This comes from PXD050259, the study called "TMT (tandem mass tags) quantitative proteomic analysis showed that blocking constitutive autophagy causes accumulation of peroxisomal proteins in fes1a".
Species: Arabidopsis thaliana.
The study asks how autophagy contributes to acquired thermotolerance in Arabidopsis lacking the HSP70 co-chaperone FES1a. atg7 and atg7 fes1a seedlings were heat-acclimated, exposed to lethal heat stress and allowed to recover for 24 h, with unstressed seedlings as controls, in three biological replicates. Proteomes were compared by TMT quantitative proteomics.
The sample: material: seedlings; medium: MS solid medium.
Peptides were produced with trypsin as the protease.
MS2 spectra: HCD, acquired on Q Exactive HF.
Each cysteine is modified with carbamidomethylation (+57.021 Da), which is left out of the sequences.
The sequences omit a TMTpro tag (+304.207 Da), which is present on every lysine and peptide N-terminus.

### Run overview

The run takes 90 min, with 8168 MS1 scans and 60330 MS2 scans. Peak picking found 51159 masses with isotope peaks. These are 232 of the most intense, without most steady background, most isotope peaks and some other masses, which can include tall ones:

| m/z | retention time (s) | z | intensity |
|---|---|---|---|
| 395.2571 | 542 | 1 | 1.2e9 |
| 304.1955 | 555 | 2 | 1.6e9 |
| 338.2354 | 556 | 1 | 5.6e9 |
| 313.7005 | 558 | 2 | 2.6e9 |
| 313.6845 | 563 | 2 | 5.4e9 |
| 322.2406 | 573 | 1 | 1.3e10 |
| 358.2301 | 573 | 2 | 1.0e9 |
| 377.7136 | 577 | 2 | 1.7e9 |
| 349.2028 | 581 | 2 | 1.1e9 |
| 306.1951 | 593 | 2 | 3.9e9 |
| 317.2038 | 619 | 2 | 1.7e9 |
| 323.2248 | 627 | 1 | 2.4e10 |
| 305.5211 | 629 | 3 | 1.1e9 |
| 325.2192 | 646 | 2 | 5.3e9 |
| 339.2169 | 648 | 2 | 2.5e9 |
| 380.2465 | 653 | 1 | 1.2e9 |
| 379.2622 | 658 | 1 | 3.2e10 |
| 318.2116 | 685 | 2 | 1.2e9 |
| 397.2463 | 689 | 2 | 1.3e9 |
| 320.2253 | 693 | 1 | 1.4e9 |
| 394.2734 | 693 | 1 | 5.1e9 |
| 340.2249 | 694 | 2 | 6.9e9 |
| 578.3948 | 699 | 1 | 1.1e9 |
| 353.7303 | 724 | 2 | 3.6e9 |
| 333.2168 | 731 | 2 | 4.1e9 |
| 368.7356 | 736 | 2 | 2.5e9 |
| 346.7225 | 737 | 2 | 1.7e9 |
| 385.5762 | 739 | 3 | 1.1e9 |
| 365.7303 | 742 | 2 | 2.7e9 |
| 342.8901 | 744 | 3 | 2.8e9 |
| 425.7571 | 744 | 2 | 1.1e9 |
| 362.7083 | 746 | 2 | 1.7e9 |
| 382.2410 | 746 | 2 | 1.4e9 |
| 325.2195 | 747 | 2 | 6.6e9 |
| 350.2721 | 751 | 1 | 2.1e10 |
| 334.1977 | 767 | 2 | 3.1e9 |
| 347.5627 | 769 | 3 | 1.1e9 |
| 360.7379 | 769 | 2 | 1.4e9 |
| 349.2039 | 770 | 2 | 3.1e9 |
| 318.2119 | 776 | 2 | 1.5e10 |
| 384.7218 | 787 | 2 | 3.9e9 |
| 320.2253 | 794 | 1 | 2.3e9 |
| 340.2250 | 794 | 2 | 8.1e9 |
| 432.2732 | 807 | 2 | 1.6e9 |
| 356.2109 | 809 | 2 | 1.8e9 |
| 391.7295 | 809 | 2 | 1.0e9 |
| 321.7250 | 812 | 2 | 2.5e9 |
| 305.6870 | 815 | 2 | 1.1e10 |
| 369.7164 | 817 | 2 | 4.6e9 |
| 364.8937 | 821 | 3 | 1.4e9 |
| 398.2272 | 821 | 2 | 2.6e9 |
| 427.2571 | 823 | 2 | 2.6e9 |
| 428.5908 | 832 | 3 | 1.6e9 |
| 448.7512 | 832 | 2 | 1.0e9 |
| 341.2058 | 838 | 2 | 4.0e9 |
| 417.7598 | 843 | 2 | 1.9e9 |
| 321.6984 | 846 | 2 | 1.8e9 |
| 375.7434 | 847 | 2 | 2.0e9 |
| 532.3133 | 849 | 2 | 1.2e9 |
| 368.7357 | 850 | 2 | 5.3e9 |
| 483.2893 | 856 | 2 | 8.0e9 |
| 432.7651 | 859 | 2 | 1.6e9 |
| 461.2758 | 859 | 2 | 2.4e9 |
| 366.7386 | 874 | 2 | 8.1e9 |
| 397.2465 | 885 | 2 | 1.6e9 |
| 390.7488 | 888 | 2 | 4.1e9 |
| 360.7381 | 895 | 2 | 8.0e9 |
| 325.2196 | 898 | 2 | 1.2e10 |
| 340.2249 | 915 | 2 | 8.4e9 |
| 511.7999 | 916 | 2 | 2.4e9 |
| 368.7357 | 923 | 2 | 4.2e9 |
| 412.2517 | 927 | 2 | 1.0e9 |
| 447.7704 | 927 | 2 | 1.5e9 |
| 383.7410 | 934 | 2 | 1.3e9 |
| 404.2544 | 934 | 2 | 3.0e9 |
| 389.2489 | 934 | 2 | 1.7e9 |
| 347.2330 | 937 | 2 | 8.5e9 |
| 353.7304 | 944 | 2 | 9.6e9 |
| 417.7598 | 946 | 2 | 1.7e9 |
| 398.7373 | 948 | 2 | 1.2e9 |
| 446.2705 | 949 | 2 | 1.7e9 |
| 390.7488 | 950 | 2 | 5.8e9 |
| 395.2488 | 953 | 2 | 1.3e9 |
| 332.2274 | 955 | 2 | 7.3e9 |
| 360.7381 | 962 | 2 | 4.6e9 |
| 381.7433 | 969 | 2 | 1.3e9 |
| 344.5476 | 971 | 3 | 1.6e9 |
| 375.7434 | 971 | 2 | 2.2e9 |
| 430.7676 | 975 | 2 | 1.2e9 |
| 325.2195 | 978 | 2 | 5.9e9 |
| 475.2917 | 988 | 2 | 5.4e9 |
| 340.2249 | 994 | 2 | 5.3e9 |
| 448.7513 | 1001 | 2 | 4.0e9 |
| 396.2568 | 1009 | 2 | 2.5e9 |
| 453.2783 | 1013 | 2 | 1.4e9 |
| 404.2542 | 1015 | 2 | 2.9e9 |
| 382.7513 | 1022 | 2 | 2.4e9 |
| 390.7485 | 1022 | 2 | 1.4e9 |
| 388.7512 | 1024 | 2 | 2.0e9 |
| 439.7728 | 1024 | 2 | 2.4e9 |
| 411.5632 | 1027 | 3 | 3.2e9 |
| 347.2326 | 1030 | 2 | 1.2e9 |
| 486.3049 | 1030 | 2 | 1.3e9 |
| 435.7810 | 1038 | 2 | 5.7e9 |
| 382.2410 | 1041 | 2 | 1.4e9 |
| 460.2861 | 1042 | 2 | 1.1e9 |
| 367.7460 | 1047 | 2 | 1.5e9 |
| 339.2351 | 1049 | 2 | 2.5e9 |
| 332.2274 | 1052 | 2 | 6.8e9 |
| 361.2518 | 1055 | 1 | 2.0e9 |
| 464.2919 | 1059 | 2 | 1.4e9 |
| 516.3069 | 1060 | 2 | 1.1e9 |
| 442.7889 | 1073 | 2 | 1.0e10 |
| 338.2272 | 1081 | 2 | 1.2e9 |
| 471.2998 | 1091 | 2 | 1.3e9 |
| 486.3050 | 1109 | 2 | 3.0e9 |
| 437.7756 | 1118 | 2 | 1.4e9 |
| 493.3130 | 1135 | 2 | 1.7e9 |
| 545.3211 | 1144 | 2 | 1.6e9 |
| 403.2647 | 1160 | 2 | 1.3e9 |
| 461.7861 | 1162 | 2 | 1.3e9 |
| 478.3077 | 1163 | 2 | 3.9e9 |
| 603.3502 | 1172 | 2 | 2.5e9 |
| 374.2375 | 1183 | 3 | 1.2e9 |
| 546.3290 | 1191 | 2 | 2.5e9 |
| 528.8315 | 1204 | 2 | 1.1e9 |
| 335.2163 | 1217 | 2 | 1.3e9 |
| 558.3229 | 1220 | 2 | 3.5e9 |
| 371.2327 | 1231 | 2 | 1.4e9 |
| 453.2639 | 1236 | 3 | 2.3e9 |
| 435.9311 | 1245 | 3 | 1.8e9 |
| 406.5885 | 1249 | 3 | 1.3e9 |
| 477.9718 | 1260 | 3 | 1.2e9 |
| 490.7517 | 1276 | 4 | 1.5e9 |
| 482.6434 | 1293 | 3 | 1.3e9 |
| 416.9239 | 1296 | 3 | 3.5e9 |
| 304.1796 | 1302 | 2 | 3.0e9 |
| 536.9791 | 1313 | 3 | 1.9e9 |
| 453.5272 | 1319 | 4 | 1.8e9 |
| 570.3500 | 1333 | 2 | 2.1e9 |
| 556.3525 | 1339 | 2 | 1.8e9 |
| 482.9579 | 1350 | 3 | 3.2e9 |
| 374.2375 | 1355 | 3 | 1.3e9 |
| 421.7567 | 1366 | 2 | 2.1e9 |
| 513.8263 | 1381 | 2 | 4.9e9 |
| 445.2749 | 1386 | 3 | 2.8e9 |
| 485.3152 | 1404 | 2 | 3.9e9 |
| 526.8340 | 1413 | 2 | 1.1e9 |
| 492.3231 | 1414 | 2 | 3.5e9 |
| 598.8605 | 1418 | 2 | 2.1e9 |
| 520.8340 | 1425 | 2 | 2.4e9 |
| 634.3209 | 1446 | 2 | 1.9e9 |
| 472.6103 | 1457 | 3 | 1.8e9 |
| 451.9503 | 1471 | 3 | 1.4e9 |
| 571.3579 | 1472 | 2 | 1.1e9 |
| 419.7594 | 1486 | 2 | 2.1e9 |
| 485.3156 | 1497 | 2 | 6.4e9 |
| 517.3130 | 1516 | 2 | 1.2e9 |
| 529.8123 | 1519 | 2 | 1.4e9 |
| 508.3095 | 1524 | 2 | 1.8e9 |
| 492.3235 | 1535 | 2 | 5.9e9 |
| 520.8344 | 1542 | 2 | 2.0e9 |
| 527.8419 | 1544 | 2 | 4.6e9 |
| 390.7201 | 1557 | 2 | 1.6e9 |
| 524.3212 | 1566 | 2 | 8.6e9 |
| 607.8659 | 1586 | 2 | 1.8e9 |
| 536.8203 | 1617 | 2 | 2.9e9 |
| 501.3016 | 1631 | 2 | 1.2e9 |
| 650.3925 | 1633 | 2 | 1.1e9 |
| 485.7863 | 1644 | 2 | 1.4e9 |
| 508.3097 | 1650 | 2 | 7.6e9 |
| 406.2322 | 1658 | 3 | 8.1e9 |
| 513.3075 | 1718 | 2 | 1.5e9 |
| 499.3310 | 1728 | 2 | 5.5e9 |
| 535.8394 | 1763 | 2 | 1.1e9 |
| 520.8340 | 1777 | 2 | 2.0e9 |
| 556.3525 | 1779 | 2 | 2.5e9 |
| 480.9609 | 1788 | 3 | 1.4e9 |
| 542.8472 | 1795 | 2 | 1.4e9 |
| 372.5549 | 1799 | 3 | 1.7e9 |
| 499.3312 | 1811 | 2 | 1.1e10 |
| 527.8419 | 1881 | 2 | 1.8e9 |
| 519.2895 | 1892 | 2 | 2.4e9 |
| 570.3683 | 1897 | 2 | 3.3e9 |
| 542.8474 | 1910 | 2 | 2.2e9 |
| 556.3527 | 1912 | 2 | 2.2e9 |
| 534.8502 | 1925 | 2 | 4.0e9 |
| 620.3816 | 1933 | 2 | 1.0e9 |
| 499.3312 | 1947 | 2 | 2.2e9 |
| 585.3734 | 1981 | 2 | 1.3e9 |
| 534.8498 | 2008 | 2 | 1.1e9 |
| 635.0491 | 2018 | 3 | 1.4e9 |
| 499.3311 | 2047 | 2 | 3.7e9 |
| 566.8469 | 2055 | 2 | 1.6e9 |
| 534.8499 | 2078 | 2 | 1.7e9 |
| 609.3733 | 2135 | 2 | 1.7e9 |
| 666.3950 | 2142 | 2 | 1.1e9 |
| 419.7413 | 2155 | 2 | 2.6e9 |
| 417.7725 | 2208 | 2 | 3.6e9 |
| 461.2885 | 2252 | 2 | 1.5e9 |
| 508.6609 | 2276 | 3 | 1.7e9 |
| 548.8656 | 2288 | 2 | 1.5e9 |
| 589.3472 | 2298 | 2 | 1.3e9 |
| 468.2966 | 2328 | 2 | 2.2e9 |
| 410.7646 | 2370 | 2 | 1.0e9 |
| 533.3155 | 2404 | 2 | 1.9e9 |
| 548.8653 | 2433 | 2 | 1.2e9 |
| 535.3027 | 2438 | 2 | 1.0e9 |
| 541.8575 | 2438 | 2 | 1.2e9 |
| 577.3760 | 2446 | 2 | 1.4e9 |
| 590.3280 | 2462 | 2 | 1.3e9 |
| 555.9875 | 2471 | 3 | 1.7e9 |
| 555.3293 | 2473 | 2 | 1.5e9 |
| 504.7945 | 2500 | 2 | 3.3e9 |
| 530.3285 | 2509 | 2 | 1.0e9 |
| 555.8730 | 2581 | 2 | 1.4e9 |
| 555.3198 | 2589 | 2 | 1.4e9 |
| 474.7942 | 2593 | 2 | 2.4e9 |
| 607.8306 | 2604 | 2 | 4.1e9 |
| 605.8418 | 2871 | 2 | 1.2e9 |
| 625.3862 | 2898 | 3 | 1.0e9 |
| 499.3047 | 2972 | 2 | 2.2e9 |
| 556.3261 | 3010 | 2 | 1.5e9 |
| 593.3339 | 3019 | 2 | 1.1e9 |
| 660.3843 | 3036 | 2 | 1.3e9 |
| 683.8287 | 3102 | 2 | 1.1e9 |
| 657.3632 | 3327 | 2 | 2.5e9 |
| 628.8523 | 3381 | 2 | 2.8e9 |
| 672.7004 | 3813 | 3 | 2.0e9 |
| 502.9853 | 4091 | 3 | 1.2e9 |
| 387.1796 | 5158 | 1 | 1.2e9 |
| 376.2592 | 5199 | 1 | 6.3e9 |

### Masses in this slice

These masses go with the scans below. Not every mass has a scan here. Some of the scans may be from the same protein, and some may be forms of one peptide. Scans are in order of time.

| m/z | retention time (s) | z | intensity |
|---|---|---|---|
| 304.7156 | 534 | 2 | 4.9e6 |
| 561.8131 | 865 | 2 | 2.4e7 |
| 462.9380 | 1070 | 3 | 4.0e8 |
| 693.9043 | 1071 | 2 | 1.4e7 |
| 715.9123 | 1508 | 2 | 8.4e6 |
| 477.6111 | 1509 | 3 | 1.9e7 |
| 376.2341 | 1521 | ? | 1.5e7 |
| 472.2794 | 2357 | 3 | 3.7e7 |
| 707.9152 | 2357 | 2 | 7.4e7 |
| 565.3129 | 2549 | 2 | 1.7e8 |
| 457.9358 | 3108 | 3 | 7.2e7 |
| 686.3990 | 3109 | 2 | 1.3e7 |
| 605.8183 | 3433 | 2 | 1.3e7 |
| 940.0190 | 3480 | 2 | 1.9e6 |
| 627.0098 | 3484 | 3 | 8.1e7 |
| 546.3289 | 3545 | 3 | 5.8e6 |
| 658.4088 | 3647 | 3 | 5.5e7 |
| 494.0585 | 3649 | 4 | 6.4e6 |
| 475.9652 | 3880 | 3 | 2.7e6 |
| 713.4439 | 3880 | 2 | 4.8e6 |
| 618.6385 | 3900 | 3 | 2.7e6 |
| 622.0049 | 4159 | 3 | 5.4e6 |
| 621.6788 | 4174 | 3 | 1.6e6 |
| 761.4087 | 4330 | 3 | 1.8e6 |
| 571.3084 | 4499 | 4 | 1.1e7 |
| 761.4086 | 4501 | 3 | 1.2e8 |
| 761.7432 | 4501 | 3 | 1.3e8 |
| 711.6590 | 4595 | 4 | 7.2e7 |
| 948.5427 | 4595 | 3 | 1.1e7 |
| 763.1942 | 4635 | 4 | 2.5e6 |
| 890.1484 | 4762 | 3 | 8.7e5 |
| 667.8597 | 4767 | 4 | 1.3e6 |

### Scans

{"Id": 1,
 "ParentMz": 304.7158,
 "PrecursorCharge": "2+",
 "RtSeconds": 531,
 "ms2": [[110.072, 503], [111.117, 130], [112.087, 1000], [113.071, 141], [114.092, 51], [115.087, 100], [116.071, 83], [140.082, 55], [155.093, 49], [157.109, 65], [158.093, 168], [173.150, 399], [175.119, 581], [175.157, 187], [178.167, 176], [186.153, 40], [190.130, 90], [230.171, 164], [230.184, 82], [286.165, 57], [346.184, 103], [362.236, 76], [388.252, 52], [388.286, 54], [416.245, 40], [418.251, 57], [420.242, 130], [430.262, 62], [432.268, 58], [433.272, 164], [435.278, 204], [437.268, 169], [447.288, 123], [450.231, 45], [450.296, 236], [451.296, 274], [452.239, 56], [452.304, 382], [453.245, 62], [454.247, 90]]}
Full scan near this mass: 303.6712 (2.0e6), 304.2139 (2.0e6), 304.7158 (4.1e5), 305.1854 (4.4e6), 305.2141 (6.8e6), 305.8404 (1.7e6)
Top hit: none found

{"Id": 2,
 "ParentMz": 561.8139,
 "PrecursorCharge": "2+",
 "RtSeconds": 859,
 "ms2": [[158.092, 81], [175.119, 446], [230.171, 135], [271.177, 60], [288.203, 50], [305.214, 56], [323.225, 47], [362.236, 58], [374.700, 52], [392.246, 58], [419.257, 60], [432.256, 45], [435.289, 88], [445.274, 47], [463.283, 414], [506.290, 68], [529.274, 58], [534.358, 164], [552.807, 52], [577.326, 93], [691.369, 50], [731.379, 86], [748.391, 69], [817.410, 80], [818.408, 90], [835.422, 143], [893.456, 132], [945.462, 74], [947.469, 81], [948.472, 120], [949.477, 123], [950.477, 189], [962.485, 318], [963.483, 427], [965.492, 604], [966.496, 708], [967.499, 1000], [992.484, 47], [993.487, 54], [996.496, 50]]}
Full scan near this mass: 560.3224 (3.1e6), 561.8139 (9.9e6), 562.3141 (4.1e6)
Top hit: SGGANGSIR
Estimated confidence: confident
Protein: Thylakoid lumenal 29 kDa protein, chloroplastic (TL29, P82281)
Fragment annotation: y1-NH3 158.092; y1 175.119; y2-NH3 271.177; y2 288.203; cleaved tag 305.214; b1 392.246; y4 432.256; b3 506.290; y5-NH3 529.274; p-H2O++ 552.807; b4 577.326; b5 691.369; y8 731.379; b6 748.391; b7-H2O 817.410; b7 835.422

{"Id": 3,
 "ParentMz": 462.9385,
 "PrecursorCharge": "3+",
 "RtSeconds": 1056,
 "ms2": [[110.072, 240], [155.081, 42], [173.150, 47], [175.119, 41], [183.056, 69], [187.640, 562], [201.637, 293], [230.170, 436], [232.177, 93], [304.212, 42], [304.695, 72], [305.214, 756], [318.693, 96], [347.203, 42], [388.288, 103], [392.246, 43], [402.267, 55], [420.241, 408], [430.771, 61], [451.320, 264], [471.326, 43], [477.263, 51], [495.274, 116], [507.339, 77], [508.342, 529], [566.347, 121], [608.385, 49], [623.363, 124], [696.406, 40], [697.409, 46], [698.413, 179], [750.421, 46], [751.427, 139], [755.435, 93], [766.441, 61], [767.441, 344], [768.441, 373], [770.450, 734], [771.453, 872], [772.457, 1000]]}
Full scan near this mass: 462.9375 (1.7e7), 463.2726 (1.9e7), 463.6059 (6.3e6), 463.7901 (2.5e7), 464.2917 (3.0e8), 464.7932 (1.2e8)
Top hit: PPHGQDK
Estimated confidence: fairly confident
Protein: Methylenetetrahydrofolate reductase (NADH) 1 (MTHFR1, Q9SE60) (or a close relative)
Fragment annotation: imm H 110.072; cleaved tag 305.214; b3++ 318.693; b4++ 347.203; b1 402.267; y1 451.320; a2 471.326; y2 566.347; a3 608.385; y4 751.427

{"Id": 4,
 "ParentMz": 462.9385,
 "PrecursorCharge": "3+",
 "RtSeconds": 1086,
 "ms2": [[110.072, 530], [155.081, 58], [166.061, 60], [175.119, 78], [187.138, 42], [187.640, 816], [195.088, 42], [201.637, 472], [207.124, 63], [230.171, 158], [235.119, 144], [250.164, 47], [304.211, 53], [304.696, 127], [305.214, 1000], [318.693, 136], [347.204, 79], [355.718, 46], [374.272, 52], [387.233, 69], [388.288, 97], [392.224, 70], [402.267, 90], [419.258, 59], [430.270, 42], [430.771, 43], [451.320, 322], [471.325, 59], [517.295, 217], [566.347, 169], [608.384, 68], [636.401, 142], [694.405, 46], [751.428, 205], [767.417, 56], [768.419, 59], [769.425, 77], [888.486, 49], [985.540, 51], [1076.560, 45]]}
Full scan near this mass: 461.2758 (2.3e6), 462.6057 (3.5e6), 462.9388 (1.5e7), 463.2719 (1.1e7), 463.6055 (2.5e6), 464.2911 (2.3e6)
Same precursor as scan 3. Shared peaks include scan 3's b1, b3++, b4++, y1, y2 and y4.
Top hit: PPHGQDK
Estimated confidence: confident
Protein: Methylenetetrahydrofolate reductase (NADH) 1 (MTHFR1, Q9SE60) (or a close relative)
Fragment annotation: imm H 110.072; cleaved tag 305.214; b3++ 318.693; b4++ 347.204; a1 374.272; b1 402.267; y1 451.320; a2 471.325; y2 566.347; a3 608.384; y3 694.405; y4 751.428; y5 888.486; y6 985.540

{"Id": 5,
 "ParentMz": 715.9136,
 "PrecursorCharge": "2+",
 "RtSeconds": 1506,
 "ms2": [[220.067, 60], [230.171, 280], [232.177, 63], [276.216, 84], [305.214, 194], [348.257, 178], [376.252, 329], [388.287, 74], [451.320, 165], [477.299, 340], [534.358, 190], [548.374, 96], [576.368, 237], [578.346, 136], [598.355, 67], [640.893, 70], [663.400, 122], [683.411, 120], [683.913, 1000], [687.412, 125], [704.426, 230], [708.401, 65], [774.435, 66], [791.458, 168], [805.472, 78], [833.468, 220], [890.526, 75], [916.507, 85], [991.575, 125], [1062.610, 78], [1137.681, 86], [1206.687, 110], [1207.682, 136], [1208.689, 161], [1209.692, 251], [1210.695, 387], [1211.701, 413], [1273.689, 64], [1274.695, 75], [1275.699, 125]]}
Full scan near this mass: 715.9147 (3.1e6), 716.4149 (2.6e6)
Top hit: ATVQEM(ox)K
Estimated confidence: confident
Protein: Thylakoid lumenal 29 kDa protein, chloroplastic (TL29, P82281)
Fragment annotation: cleaved tag 305.214; a1 348.257; b1 376.252; y1 451.320; b2 477.299; y2-CH4SO 534.358; a3 548.374; b3 576.368; y2 598.355; y3-CH4SO 663.400; p-CH4SO++ 683.913; b4 704.426; y4-CH4SO 791.458; a5 805.472; b5 833.468; y5-CH4SO 890.526; b6-CH4SO 916.507; y6-CH4SO 991.575

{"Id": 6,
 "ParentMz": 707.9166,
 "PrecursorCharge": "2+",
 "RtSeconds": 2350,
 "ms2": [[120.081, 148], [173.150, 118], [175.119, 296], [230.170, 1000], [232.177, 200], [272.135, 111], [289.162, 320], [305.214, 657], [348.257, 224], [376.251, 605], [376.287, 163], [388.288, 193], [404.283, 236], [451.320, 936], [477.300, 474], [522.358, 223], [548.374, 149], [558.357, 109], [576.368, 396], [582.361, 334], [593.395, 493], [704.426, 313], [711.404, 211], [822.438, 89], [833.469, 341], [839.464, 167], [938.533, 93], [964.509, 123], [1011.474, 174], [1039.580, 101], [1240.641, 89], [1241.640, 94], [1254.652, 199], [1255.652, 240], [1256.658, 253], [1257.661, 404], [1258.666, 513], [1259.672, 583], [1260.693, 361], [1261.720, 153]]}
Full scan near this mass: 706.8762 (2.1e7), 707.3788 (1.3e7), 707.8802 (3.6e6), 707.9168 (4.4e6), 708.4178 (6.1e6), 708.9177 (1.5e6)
Against scan 5, this peptide measures about 15.99 Da lighter. Recurring here: that scan's b1, b2, b3, b4, b5 and y1. Shifted by that mass: scan 5's y2 to 582.361.
Top hit: ATVQEMK
Estimated confidence: confident
Protein: Thylakoid lumenal 29 kDa protein, chloroplastic (TL29, P82281)
Fragment annotation: cleaved tag 305.214; a1 348.257; b1 376.251; y1 451.320; b2 477.300; a3 548.374; b3-H2O 558.357; b3 576.368; y2 582.361; b4 704.426; y3 711.404; y4-NH3 822.438; b5 833.469; y4 839.464; y5 938.533; b6 964.509; y6 1039.580

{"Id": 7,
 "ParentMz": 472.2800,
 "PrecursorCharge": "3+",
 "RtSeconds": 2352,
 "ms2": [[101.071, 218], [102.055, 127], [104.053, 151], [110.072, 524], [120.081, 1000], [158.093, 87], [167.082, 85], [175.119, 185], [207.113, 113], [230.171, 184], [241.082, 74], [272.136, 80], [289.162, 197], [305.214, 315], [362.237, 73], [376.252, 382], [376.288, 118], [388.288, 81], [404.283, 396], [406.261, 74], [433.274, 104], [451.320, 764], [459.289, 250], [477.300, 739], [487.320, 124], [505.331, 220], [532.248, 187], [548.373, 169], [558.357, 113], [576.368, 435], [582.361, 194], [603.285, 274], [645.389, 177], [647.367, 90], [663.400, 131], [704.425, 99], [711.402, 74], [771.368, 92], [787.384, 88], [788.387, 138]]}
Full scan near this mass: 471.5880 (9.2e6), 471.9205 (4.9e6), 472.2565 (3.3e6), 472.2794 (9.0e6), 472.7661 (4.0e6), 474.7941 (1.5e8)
The same neutral mass as scan 6, in a different charge state and at about the same time. Recurring here: that scan's b1, b2, b3, b4, y1, y2 and y3.
Top hit: ATVQEMK
Estimated confidence: confident
Protein: Thylakoid lumenal 29 kDa protein, chloroplastic (TL29, P82281)
Fragment annotation: imm Q 101.071; imm E 102.055; imm M 104.053; cleaved tag 305.214; b1 376.252; y1 451.320; b2-H2O 459.289; b2 477.300; a3 548.373; b3-H2O 558.357; b3 576.368; y2 582.361; b4 704.425; y3 711.402

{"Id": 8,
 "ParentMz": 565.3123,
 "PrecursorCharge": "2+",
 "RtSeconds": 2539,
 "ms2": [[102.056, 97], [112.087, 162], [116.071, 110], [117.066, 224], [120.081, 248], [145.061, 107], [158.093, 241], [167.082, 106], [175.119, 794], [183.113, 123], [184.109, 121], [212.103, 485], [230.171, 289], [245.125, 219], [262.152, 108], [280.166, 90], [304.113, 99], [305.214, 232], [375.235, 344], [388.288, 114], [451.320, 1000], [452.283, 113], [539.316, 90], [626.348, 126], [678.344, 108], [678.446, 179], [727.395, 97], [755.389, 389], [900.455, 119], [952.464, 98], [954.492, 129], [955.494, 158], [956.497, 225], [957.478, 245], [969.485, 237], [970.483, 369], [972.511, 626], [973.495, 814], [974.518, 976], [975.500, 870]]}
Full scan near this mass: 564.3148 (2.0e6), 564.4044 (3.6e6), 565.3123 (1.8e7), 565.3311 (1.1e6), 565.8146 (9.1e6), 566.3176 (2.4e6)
Top hit: FSSELSR
Estimated confidence: confident
Protein: Thylakoid lumenal 29 kDa protein, chloroplastic (TL29, P82281)
Fragment annotation: imm E 102.056; imm R-NH3 112.087; imm F 120.081; y1-NH3 158.093; y1 175.119; y2-NH3 245.125; y2 262.152; int SSE 304.113; cleaved tag 305.214; y3 375.235; b1 452.283; b2 539.316; b3 626.348; y6 678.344; a4 727.395; b4 755.389

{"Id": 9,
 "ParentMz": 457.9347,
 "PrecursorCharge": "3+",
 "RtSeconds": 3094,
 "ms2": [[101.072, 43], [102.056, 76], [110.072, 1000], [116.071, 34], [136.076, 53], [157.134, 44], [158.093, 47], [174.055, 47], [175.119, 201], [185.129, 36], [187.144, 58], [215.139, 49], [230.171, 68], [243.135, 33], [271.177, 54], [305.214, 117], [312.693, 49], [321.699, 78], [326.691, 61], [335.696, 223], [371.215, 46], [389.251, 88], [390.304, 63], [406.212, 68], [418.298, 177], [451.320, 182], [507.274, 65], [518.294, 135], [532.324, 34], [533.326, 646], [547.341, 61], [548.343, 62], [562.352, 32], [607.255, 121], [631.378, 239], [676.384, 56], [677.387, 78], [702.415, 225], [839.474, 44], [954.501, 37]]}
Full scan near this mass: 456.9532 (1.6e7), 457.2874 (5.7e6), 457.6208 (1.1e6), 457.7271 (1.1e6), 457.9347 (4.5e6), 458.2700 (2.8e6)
Top hit: IDHALETIR
Estimated confidence: confident
Protein: Methylenetetrahydrofolate reductase (NADH) 1 (MTHFR1, Q9SE60) (or a close relative)
Fragment annotation: imm E 102.056; imm H 110.072; int AL-CO 157.134; y1-NH3 158.093; y1 175.119; int AL 185.129; int TI-CO 187.144; int TI 215.139; int LE 243.135; y2-NH3 271.177; cleaved tag 305.214; b3-H2O++ 326.691; b3++ 335.696; b4++ 371.215; y3 389.251; a1 390.304; b1 418.298; y4 518.294; b2 533.326; y5 631.378; y6 702.415; y7 839.474; y8 954.501

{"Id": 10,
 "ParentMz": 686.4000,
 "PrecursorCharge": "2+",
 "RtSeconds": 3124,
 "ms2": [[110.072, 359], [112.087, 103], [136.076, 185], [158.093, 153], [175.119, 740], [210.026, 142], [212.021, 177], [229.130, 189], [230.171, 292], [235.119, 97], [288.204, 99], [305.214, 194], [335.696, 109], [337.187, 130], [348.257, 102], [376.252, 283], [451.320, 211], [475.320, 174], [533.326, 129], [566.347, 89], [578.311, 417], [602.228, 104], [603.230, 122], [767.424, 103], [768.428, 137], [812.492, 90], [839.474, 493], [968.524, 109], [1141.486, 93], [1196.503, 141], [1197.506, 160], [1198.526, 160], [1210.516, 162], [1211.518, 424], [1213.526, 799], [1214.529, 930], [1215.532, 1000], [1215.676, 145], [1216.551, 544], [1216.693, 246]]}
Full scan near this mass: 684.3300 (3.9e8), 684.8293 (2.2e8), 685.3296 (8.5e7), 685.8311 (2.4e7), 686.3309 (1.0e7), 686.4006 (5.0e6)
Same neutral mass as scan 9, at another charge and at about the same time. The peaks in common include scan 9's b2, y1 and y7.
Top hit: IDHALETIR
Estimated confidence: fairly confident
Protein: Methylenetetrahydrofolate reductase (NADH) 1 (MTHFR1, Q9SE60) (or a close relative)
Fragment annotation: imm H 110.072; imm R-NH3 112.087; y1-NH3 158.093; y1 175.119; y2 288.204; cleaved tag 305.214; b2 533.326; y7 839.474

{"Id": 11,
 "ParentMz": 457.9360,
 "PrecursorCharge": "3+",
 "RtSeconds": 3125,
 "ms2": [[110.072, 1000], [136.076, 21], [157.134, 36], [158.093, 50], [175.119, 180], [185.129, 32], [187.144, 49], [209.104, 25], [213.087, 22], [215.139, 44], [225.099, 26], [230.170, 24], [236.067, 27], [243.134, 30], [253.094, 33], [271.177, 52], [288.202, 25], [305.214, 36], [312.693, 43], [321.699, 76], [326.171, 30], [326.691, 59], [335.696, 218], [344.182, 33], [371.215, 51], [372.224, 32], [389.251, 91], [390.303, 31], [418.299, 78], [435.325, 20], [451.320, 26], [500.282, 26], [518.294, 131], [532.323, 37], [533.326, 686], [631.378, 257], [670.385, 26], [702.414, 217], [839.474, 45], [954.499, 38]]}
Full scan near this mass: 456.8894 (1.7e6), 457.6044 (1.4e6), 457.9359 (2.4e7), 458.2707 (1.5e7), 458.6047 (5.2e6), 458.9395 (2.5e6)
The same neutral mass as scan 10, in a different charge state and at about the same time. Shared peaks include that scan's b2, y1, y2 and y7.
Top hit: IDHALETIR
Estimated confidence: confident
Protein: Methylenetetrahydrofolate reductase (NADH) 1 (MTHFR1, Q9SE60) (or a close relative)
Fragment annotation: imm H 110.072; int AL-CO 157.134; y1-NH3 158.093; y1 175.119; int AL 185.129; int TI-CO 187.144; int HA 209.104; int TI 215.139; int DH-CO 225.099; int LE 243.134; int DH 253.094; y2-NH3 271.177; y2 288.202; cleaved tag 305.214; int LET-H2O 326.171; b3-H2O++ 326.691; b3++ 335.696; int LET 344.182; b4++ 371.215; y3-NH3 372.224; y3 389.251; a1 390.303; b1 418.299; y4-H2O 500.282; y4 518.294; b2 533.326; y5 631.378; b3 670.385; y6 702.414; y7 839.474; y8 954.499

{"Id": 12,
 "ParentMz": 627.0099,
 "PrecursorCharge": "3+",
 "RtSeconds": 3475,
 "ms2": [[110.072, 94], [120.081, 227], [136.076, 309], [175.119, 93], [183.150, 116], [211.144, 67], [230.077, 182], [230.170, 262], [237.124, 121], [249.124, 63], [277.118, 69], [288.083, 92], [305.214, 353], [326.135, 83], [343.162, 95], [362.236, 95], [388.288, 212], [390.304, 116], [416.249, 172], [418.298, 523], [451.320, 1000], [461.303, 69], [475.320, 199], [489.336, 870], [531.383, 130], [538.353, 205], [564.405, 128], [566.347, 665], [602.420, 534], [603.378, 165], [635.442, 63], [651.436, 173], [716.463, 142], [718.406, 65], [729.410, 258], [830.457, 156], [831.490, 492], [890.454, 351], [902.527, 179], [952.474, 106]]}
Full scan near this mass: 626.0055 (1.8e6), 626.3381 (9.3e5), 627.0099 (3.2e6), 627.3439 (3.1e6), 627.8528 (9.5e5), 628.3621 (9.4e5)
Top hit: LALNDAM(ox)TYDK
Estimated confidence: confident
Protein: Thylakoid lumenal 29 kDa protein, chloroplastic (TL29, P82281)
Fragment annotation: imm Y 136.076; int ND 230.077; cleaved tag 305.214; int LND 343.162; a1 390.304; b1 418.298; y1 451.320; b2 489.336; y2 566.347; b3 602.420; b4 716.463; y3 729.410; y4 830.457; b5 831.490; b6 902.527

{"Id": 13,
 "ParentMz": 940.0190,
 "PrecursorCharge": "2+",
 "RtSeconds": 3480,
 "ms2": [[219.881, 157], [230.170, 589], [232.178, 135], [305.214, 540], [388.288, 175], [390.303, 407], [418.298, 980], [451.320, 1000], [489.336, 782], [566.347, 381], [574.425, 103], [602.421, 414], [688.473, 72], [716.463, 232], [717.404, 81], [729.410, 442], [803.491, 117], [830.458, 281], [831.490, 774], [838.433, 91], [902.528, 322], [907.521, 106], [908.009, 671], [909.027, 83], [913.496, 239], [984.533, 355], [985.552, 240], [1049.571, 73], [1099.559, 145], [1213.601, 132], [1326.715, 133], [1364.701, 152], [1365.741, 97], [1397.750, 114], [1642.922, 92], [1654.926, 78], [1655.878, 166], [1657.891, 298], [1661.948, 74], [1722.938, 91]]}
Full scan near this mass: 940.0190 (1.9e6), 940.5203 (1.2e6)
The same neutral mass as scan 12, at another charge and at about the same time. The peaks in common include scan 12's b3, b4, b5, b6, y1, y2, y3 and y4.
Top hit: LALNDAM(ox)TYDK
Estimated confidence: fairly confident
Protein: Thylakoid lumenal 29 kDa protein, chloroplastic (TL29, P82281)
Fragment annotation: cleaved tag 305.214; a1 390.303; b1 418.298; y1 451.320; b2 489.336; y2 566.347; a3 574.425; b3 602.421; b4 716.463; y3 729.410; a5 803.491; y4 830.458; b5 831.490; b6 902.528; p-CH4SO++ 908.009; y5-CH4SO 913.496; y6-CH4SO 984.533; b7 1049.571; y7-CH4SO 1099.559; y8-CH4SO 1213.601; b10-CH4SO 1364.701

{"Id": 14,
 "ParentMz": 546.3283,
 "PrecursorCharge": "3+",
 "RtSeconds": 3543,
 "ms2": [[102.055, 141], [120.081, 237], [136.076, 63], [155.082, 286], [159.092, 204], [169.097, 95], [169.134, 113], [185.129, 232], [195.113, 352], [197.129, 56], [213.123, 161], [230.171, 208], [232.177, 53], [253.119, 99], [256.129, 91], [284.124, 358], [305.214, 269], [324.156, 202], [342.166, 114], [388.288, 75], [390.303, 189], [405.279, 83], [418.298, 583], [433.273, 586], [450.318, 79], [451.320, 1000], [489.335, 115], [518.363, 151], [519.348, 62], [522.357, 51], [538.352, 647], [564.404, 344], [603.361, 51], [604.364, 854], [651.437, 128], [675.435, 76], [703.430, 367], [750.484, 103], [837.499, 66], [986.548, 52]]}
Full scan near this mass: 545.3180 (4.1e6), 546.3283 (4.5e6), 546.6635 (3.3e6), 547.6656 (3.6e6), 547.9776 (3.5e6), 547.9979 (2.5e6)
Top hit: IADVPGEISK
Estimated confidence: confident
Protein: Uncharacterized protein F13G24.110 (F13G24.110, Q9SD93)
Fragment annotation: imm E 102.055; int PG 155.082; int VP-CO 169.134; int VP 197.129; int PGE 284.124; cleaved tag 305.214; a1 390.303; b1 418.298; y1 451.320; b2 489.335; y2 538.352; b3 604.364; y3 651.437; a4 675.435; b4 703.430; y5 837.499; b7 986.548

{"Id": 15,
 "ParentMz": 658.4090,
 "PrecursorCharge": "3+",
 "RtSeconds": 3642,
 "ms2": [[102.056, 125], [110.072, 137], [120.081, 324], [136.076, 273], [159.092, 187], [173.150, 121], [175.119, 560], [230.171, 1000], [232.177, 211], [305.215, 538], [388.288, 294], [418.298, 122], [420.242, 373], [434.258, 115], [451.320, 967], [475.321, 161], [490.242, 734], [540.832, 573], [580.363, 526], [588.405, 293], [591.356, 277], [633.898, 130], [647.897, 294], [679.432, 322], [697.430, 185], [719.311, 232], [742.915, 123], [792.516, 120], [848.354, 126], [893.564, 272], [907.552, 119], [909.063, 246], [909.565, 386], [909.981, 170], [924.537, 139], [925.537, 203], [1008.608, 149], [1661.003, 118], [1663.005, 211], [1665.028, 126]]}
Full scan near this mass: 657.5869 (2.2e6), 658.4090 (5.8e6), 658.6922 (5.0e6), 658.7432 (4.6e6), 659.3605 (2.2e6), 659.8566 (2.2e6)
Top hit: DKLDTLVEK
Estimated confidence: confident
Protein: Methylenetetrahydrofolate reductase (NADH) 1 (MTHFR1, Q9SE60)
Fragment annotation: imm E 102.056; cleaved tag 305.215; b1 420.242; y1 451.320; b4++ 540.832; y2 580.363; b5++ 591.356; b6++ 647.897; y3 679.432; b7++ 697.430; y4 792.516; y5 893.564

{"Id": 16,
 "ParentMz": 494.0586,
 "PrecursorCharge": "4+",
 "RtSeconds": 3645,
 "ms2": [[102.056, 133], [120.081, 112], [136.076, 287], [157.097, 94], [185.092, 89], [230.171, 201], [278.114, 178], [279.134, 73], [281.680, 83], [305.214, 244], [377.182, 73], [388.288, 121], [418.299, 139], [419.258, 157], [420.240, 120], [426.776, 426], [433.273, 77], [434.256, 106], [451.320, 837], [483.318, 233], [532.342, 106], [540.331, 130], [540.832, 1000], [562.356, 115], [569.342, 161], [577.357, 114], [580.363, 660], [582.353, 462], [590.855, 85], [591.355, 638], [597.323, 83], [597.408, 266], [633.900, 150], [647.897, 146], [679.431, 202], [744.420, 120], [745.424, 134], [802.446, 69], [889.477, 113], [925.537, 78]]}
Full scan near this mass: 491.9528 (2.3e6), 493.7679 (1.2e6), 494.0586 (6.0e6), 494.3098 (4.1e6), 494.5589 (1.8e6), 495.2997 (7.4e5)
Same neutral mass as scan 15, at another charge and at about the same time. The peaks in common include that scan's b1, b4++, b5++, b6++, y1, y2 and y3.
Top hit: DKLDTLVEK
Estimated confidence: confident
Protein: Methylenetetrahydrofolate reductase (NADH) 1 (MTHFR1, Q9SE60)
Fragment annotation: imm E 102.056; y2-H2O++ 281.680; cleaved tag 305.214; b1 420.240; b2++ 426.776; y1 451.320; b3++ 483.318; b4++ 540.832; y2-H2O 562.356; y2 580.363; b5-H2O++ 582.353; b5++ 591.355; b6++ 647.897; y3 679.431

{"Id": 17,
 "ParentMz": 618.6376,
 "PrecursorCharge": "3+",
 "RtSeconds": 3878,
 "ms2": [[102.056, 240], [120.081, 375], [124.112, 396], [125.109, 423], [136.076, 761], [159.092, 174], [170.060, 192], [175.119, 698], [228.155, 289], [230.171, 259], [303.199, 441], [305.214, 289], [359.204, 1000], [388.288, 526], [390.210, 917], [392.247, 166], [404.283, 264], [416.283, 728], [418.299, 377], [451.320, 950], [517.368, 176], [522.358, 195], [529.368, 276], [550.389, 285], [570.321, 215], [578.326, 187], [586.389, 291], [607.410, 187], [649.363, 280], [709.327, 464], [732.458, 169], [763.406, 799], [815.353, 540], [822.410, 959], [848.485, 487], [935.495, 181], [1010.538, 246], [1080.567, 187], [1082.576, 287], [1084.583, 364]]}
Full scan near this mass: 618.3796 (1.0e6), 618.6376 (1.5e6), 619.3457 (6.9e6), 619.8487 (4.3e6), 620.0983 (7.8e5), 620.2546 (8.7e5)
Top hit: SWANLYPEDDPSR
Estimated confidence: confident
Protein: Methylenetetrahydrofolate reductase (NADH) 1 (MTHFR1, Q9SE60)
Fragment annotation: imm E 102.056; imm Y 136.076; imm W 159.092; y1 175.119; cleaved tag 305.214; y3 359.204; b1 392.247; b2 578.326; b3 649.363; b4 763.406; y7 815.353

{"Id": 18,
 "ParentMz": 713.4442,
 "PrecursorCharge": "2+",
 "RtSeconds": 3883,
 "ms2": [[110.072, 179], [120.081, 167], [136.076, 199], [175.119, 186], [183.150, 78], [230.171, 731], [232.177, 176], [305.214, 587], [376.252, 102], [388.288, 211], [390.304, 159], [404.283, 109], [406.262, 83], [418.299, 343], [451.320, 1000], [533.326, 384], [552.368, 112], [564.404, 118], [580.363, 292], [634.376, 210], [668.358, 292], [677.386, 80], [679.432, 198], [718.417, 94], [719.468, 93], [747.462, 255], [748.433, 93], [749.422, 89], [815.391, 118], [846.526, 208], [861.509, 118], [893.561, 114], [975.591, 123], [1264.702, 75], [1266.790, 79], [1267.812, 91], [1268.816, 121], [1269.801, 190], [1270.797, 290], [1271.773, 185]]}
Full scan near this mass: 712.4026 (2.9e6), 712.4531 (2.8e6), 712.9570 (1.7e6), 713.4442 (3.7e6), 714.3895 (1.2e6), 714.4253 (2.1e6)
Against scan 15, the neutral mass is about 547.33 Da lighter. The peaks in common include scan 15's y1, y2, y3 and y5.
Top hit: LDTLVEK
Estimated confidence: confident
Protein: Methylenetetrahydrofolate reductase (NADH) 1 (MTHFR1, Q9SE60)
Fragment annotation: cleaved tag 305.214; a1 390.304; b1 418.299; y1 451.320; b2 533.326; y2 580.363; b3 634.376; y3 679.432; a4 719.468; b4 747.462; b5 846.526; y5 893.561

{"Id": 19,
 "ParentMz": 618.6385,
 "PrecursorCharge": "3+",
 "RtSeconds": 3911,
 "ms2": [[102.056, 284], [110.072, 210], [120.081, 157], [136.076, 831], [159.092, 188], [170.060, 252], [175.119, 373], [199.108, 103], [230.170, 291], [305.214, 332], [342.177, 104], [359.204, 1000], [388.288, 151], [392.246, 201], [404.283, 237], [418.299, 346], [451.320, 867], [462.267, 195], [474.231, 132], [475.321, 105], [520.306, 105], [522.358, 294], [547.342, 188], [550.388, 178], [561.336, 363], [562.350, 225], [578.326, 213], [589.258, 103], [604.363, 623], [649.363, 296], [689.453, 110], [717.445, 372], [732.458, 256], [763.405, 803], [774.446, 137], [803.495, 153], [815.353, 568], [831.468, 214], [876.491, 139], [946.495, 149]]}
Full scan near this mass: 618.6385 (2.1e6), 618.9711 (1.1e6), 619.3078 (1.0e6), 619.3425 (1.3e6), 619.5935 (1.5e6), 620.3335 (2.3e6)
Same precursor as scan 17. The peaks in common include that scan's b1, b2, b3, b4, y1, y3 and y7.
Top hit: SWANLYPEDDPSR
Estimated confidence: confident
Protein: Methylenetetrahydrofolate reductase (NADH) 1 (MTHFR1, Q9SE60)
Fragment annotation: imm E 102.056; imm Y 136.076; imm W 159.092; y1 175.119; cleaved tag 305.214; y3-NH3 342.177; y3 359.204; b1 392.246; y4 474.231; b2 578.326; y5 589.258; b3 649.363; b4 763.405; y7 815.353; b5 876.491

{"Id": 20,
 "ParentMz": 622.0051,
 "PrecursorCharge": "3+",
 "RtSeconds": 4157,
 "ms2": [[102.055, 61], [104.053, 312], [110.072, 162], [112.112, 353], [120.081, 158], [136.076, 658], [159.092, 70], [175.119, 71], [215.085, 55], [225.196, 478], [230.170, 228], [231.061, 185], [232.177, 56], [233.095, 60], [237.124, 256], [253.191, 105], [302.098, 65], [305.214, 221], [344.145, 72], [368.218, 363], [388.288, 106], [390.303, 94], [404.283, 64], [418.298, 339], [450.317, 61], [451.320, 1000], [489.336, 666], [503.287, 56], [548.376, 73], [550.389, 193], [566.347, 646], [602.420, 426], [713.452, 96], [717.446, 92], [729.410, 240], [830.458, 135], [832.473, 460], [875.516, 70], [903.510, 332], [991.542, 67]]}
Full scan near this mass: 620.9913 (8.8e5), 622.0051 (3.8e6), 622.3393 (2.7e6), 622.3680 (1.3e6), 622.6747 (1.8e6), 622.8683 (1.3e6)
Relative to scan 12, this peptide measures about 15.01 Da lighter. Shared peaks include scan 12's b1, b2, b3, y1, y2, y3 and y4.
Top hit: LALN(deam)DAMTYDK
Estimated confidence: confident
Protein: Thylakoid lumenal 29 kDa protein, chloroplastic (TL29, P82281)
Fragment annotation: imm M 104.053; imm Y 136.076; int MT-H2O 215.085; int N(deam)D 231.061; int MT 233.095; int N(deam)DA 302.098; cleaved tag 305.214; int LN(deam)D 344.145; a1 390.303; b1 418.298; y1 451.320; b2 489.336; y2 566.347; b3 602.420; b4 717.446; y3 729.410; y4 830.458; b5 832.473; a6 875.516; b6 903.510

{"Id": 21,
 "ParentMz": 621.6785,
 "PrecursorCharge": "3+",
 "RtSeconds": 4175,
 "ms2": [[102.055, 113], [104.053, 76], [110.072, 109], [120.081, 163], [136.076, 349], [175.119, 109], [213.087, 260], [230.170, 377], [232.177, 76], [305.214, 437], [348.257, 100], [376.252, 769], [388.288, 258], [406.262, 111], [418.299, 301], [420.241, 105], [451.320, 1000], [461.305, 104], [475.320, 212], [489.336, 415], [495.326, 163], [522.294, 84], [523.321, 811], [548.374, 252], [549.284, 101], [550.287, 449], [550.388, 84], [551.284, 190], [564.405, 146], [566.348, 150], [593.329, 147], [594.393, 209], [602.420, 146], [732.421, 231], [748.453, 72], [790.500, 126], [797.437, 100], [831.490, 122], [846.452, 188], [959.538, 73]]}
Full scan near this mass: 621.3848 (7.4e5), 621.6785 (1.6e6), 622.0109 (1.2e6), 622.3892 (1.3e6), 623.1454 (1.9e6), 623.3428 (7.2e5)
Against scan 20, this peptide measures about 0.98 Da lighter. The peaks in common include scan 20's b1, b2, b3, y1 and y2. Shifted by that mass: that scan's b5 to 831.490.
Top hit: LALNDAMTYDK
Estimated confidence: confident
Protein: Thylakoid lumenal 29 kDa protein, chloroplastic (TL29, P82281)
Fragment annotation: imm M 104.053; imm Y 136.076; cleaved tag 305.214; b1 418.299; y1 451.320; b2 489.336; y2 566.348; b3 602.420; b5 831.490

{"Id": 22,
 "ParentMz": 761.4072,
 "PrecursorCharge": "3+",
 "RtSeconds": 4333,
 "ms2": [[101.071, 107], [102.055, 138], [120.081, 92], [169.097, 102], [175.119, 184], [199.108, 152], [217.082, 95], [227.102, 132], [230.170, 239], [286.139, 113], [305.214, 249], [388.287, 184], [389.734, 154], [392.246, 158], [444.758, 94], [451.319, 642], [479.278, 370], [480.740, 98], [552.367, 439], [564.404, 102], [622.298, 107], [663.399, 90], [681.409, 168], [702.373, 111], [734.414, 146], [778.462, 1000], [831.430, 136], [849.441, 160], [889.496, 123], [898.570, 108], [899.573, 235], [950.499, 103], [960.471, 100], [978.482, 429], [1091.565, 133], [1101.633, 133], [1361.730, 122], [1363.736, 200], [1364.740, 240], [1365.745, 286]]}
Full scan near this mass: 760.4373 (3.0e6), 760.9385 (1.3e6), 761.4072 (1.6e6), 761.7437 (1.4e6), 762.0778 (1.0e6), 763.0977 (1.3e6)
Top hit: SSPWSELDGLQPETK
Estimated confidence: confident
Protein: Methylenetetrahydrofolate reductase (NADH) 1 (MTHFR1, Q9SE60)
Fragment annotation: imm Q 101.071; imm E 102.055; int PE-CO 199.108; int SE 217.082; int PE 227.102; int LDG 286.139; cleaved tag 305.214; y4++ 389.734; b1 392.246; y5-H2O++ 444.758; y1 451.319; b2 479.278; y2 552.367; y3-H2O 663.399; y3 681.409; y4 778.462; b5-H2O 831.430; b5 849.441; y5-NH3 889.496; b6-H2O 960.471; b6 978.482; b7 1091.565

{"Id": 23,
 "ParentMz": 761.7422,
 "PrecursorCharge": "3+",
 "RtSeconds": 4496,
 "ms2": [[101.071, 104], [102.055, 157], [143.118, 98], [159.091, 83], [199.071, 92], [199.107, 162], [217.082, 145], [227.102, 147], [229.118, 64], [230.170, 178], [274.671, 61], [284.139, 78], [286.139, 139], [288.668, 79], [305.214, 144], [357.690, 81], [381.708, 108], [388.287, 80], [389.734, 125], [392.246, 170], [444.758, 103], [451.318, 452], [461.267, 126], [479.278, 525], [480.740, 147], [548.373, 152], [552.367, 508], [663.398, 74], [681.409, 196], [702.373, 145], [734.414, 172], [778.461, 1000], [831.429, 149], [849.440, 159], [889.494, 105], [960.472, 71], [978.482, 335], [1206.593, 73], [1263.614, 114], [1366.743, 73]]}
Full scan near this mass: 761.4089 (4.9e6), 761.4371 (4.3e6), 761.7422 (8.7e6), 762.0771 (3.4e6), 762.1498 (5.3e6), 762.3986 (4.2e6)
Top hit: SSPWSELDGLQPETK picked at isotope +1
Estimated confidence: fairly confident
Protein: Methylenetetrahydrofolate reductase (NADH) 1 (MTHFR1, Q9SE60)
Fragment annotation: imm Q 101.071; imm E 102.055; imm W 159.091; int SE-H2O 199.071; int PE-CO 199.107; int SE 217.082; int PE 227.102; int LD 229.118; int PW 284.139; int LDG 286.139; cleaved tag 305.214; y4++ 389.734; b1 392.246; y5-H2O++ 444.758; y1 451.318; b2-H2O 461.267; b2 479.278; y2 552.367; y3-H2O 663.398; y3 681.409; y4 778.461; b5-H2O 831.429; b5 849.440; y5-NH3 889.494; b6-H2O 960.472; b6 978.482; b8 1206.593; b9 1263.614

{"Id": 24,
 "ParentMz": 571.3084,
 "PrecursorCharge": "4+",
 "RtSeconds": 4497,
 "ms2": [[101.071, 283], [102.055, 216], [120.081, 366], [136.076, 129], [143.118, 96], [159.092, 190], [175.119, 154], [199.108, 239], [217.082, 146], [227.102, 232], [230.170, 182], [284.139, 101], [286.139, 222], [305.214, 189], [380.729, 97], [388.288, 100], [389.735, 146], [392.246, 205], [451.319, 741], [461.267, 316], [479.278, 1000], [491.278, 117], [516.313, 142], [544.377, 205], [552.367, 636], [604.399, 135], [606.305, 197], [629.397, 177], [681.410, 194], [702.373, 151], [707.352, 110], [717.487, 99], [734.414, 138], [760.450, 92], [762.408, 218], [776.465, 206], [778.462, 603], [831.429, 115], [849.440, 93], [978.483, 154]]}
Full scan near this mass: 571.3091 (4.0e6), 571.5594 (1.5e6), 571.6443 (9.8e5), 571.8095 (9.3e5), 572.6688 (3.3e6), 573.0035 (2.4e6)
Same neutral mass as scan 22, at another charge, but 3 min later. The peaks in common include scan 22's b2, b5, b6, y1, y2, y3, y4 and y4++.
Top hit: SSPWSELDGLQPETK
Estimated confidence: confident
Protein: Methylenetetrahydrofolate reductase (NADH) 1 (MTHFR1, Q9SE60)
Fragment annotation: imm Q 101.071; imm E 102.055; imm W 159.092; int PE-CO 199.108; int SE 217.082; int PE 227.102; int PW 284.139; int LDG 286.139; cleaved tag 305.214; y4-H2O++ 380.729; y4++ 389.735; b1 392.246; y1 451.319; b2-H2O 461.267; b2 479.278; y2 552.367; y3 681.410; a4 734.414; y4-H2O 760.450; b4 762.408; y4 778.462; b5-H2O 831.429; b5 849.440; b6 978.483

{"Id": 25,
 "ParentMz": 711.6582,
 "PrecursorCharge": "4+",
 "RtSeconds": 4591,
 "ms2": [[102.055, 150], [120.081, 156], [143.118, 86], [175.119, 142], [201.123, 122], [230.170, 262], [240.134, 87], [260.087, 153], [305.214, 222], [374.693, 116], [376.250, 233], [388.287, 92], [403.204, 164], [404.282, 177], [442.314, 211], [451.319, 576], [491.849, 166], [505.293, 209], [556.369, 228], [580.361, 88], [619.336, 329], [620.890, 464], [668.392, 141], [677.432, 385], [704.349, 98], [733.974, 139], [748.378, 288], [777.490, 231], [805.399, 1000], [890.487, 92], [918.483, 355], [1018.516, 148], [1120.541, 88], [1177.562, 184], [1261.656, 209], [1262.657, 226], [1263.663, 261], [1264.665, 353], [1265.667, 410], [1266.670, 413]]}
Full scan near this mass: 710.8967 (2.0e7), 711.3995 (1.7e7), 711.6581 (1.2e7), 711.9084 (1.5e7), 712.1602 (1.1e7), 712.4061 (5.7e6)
Top hit: AENEGLSDGLSLIEEVKK
Estimated confidence: confident
Protein: Thylakoid lumenal 29 kDa protein, chloroplastic (TL29, P82281)
Fragment annotation: imm E 102.055; int LS 201.123; int SDG 260.087; cleaved tag 305.214; b1 376.250; y2++ 442.314; y1 451.319; y3++ 491.849; b2 505.293; y4++ 556.369; b3 619.336; y5++ 620.890; y6++ 677.432; y7++ 733.974; b4 748.378; y8++ 777.490; b5 805.399; a6 890.487; b6 918.483; b8 1120.541; b9 1177.562

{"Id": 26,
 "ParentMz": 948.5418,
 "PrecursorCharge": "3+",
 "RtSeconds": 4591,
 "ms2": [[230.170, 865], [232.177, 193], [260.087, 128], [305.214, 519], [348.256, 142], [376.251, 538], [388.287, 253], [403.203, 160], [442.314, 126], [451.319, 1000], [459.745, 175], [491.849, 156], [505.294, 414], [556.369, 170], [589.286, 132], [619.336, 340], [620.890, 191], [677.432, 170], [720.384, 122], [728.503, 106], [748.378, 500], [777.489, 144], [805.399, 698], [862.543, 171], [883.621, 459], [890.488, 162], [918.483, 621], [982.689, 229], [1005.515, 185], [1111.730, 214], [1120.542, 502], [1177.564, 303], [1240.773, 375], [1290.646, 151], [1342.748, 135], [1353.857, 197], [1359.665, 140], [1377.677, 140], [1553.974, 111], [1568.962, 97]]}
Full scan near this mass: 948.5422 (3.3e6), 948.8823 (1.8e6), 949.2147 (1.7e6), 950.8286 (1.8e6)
Same neutral mass as scan 25, in a different charge state and at about the same time. Shared peaks include that scan's b9, y1, y2++, y3++, y4++, y5++, y6++ and y8++.
Top hit: AENEGLSDGLSLIEEVKK
Estimated confidence: confident
Protein: Thylakoid lumenal 29 kDa protein, chloroplastic (TL29, P82281)
Fragment annotation: int SDG 260.087; cleaved tag 305.214; a1 348.256; b1 376.251; y2++ 442.314; y1 451.319; y3++ 491.849; b2 505.294; y4++ 556.369; b3 619.336; y5++ 620.890; y6++ 677.432; a4 720.384; b4 748.378; y8++ 777.489; b5 805.399; y10++ 862.543; y2 883.621; a6 890.488; b6 918.483; y3 982.689; b7 1005.515; y4 1111.730; b8 1120.542; b9 1177.564; y5 1240.773; b10 1290.646; y6 1353.857; b11-H2O 1359.665; b11 1377.677; y8 1553.974

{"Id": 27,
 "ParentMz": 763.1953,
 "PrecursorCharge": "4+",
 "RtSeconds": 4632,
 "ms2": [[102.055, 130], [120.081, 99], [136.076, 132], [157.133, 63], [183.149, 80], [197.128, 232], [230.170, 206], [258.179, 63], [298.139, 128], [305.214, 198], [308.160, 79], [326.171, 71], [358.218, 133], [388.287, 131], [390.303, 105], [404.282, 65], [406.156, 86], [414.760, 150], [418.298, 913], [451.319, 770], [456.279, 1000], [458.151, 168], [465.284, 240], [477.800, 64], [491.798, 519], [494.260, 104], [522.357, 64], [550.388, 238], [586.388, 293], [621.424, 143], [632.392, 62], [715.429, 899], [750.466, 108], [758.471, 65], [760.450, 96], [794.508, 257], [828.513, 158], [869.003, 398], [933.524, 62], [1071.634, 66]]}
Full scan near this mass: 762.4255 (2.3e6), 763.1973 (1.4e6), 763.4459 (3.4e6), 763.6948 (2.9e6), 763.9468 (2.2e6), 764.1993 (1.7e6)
Top hit: IPAELTAALEPIKDNDEAVK
Estimated confidence: confident
Protein: Methylenetetrahydrofolate reductase (NADH) 1 (MTHFR1, Q9SE60)
Fragment annotation: imm E 102.055; int PAE 298.139; cleaved tag 305.214; a1 390.303; b1 418.298; y1 451.319; y2 550.388; b3 586.388; y3 621.424; b4 715.429; y4 750.466; int PIKD 758.471; b5 828.513; y10++ 869.003; y11++ 933.524; b8 1071.634

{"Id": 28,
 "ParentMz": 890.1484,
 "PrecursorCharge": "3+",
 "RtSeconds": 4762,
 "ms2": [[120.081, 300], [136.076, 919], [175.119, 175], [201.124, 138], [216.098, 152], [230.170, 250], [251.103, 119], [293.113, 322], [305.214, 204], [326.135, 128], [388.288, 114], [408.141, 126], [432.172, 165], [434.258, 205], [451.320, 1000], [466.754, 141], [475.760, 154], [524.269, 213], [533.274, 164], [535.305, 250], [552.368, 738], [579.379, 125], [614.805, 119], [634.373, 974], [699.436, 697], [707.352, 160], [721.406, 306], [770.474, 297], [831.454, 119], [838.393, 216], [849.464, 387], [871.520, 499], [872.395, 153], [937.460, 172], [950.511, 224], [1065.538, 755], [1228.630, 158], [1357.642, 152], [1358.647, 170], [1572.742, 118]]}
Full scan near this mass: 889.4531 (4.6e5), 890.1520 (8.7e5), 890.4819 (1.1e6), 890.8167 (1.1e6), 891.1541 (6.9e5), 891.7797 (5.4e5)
Top hit: ETVSQTDYEVDLITAFTK
Estimated confidence: confident
Protein: Thylakoid lumenal 29 kDa protein, chloroplastic (TL29, P82281)
Fragment annotation: imm F 120.081; imm Y 136.076; int TV 201.124; int SQ 216.098; int YE 293.113; cleaved tag 305.214; int DYE 408.141; int SQTD 432.172; b1 434.258; y1 451.320; b2 535.305; y2 552.368; b3 634.373; y3 699.436; b4 721.406; y4 770.474; b5-H2O 831.454; b5 849.464; y5 871.520; b6 950.511; b7 1065.538; b9 1357.642; b9 isotope 1358.647

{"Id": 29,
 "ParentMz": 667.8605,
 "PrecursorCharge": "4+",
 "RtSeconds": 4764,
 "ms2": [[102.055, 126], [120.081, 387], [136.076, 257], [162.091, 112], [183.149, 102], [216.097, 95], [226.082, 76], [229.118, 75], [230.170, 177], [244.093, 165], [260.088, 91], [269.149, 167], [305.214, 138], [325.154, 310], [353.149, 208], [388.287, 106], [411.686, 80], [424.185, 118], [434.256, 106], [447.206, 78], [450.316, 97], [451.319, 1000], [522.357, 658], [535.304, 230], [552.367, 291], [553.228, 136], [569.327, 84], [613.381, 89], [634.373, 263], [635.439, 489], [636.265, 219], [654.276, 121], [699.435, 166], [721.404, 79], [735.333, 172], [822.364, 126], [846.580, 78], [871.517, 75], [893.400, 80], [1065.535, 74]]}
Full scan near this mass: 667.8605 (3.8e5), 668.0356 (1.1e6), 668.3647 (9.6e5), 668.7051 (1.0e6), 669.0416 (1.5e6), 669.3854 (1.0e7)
The same neutral mass as scan 28, at another charge and at about the same time. Shared peaks include scan 28's b2, b3, b4, b7, y1, y2, y3 and y5.
Top hit: ETVSQTDYEVDLITAFTK
Estimated confidence: confident
Protein: Thylakoid lumenal 29 kDa protein, chloroplastic (TL29, P82281)
Fragment annotation: imm E 102.055; imm F 120.081; imm Y 136.076; cleaved tag 305.214; b1 434.256; y1 451.319; b2 535.304; y2 552.367; b3 634.373; y3 699.435; b4 721.404; y5 871.517; b7 1065.535

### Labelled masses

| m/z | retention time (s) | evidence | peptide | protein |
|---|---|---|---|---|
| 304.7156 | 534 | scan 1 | not assigned | - |
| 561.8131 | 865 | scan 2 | SGGANGSIR | TL29 |
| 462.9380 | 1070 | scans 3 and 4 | PPHGQDK | MTHFR1 (or a close relative) |
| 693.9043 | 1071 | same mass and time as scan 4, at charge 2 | PPHGQDK | MTHFR1 (or a close relative) |
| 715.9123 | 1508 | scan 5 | ATVQEM(ox)K | TL29 |
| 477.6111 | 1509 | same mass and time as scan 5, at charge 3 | ATVQEM(ox)K | TL29 |
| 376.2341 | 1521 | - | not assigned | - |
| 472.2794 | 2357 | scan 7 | ATVQEMK | TL29 |
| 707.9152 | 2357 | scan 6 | ATVQEMK | TL29 |
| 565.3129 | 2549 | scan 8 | FSSELSR | TL29 |
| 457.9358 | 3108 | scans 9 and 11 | IDHALETIR | MTHFR1 (or a close relative) |
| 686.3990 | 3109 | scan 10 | IDHALETIR | MTHFR1 (or a close relative) |
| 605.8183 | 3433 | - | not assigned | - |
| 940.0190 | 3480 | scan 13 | LALNDAM(ox)TYDK | TL29 |
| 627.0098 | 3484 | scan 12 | LALNDAM(ox)TYDK | TL29 |
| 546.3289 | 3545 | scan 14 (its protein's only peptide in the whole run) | IADVPGEISK | F13G24.110 (rests on one peptide) |
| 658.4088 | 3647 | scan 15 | DKLDTLVEK | MTHFR1 |
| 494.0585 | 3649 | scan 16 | DKLDTLVEK | MTHFR1 |
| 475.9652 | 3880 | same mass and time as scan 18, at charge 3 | LDTLVEK | MTHFR1 |
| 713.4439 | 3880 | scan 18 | LDTLVEK | MTHFR1 |
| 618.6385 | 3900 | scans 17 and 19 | SWANLYPEDDPSR | MTHFR1 |
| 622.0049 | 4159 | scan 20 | LALN(deam)DAMTYDK | TL29 |
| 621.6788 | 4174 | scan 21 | LALNDAMTYDK | TL29 |
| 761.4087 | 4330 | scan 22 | SSPWSELDGLQPETK | MTHFR1 |
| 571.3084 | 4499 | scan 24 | SSPWSELDGLQPETK | MTHFR1 |
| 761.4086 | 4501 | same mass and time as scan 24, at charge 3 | SSPWSELDGLQPETK | MTHFR1 |
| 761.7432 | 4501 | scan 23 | SSPWSELDGLQPETK picked at isotope +1 | MTHFR1 |
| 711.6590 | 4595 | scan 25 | AENEGLSDGLSLIEEVKK | TL29 |
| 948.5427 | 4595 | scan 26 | AENEGLSDGLSLIEEVKK | TL29 |
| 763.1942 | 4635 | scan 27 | IPAELTAALEPIKDNDEAVK | MTHFR1 |
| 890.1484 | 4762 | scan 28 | ETVSQTDYEVDLITAFTK | TL29 |
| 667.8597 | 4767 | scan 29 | ETVSQTDYEVDLITAFTK | TL29 |

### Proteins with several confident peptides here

- Scans 2, 5, 6, 7, 8, 12, 13, 20, 21, 25, 26, 28 and 29: 6 peptides of Thylakoid lumenal 29 kDa protein, chloroplastic (TL29, P82281). These scans cover residues 119-129, 133-166, 250-256 and 305-322 of its 349 residues.
- Scans 3, 4, 9, 10, 11, 15, 16, 17, 18, 19, 22, 23, 24 and 27: 7 peptides of Methylenetetrahydrofolate reductase (NADH) 1 (MTHFR1, Q9SE60). These scans cover residues 92-100, 114-120, 241-260, 408-422, 477-485 and 550-562 of its 592 residues. 2 of the peptides could also come from a close relative.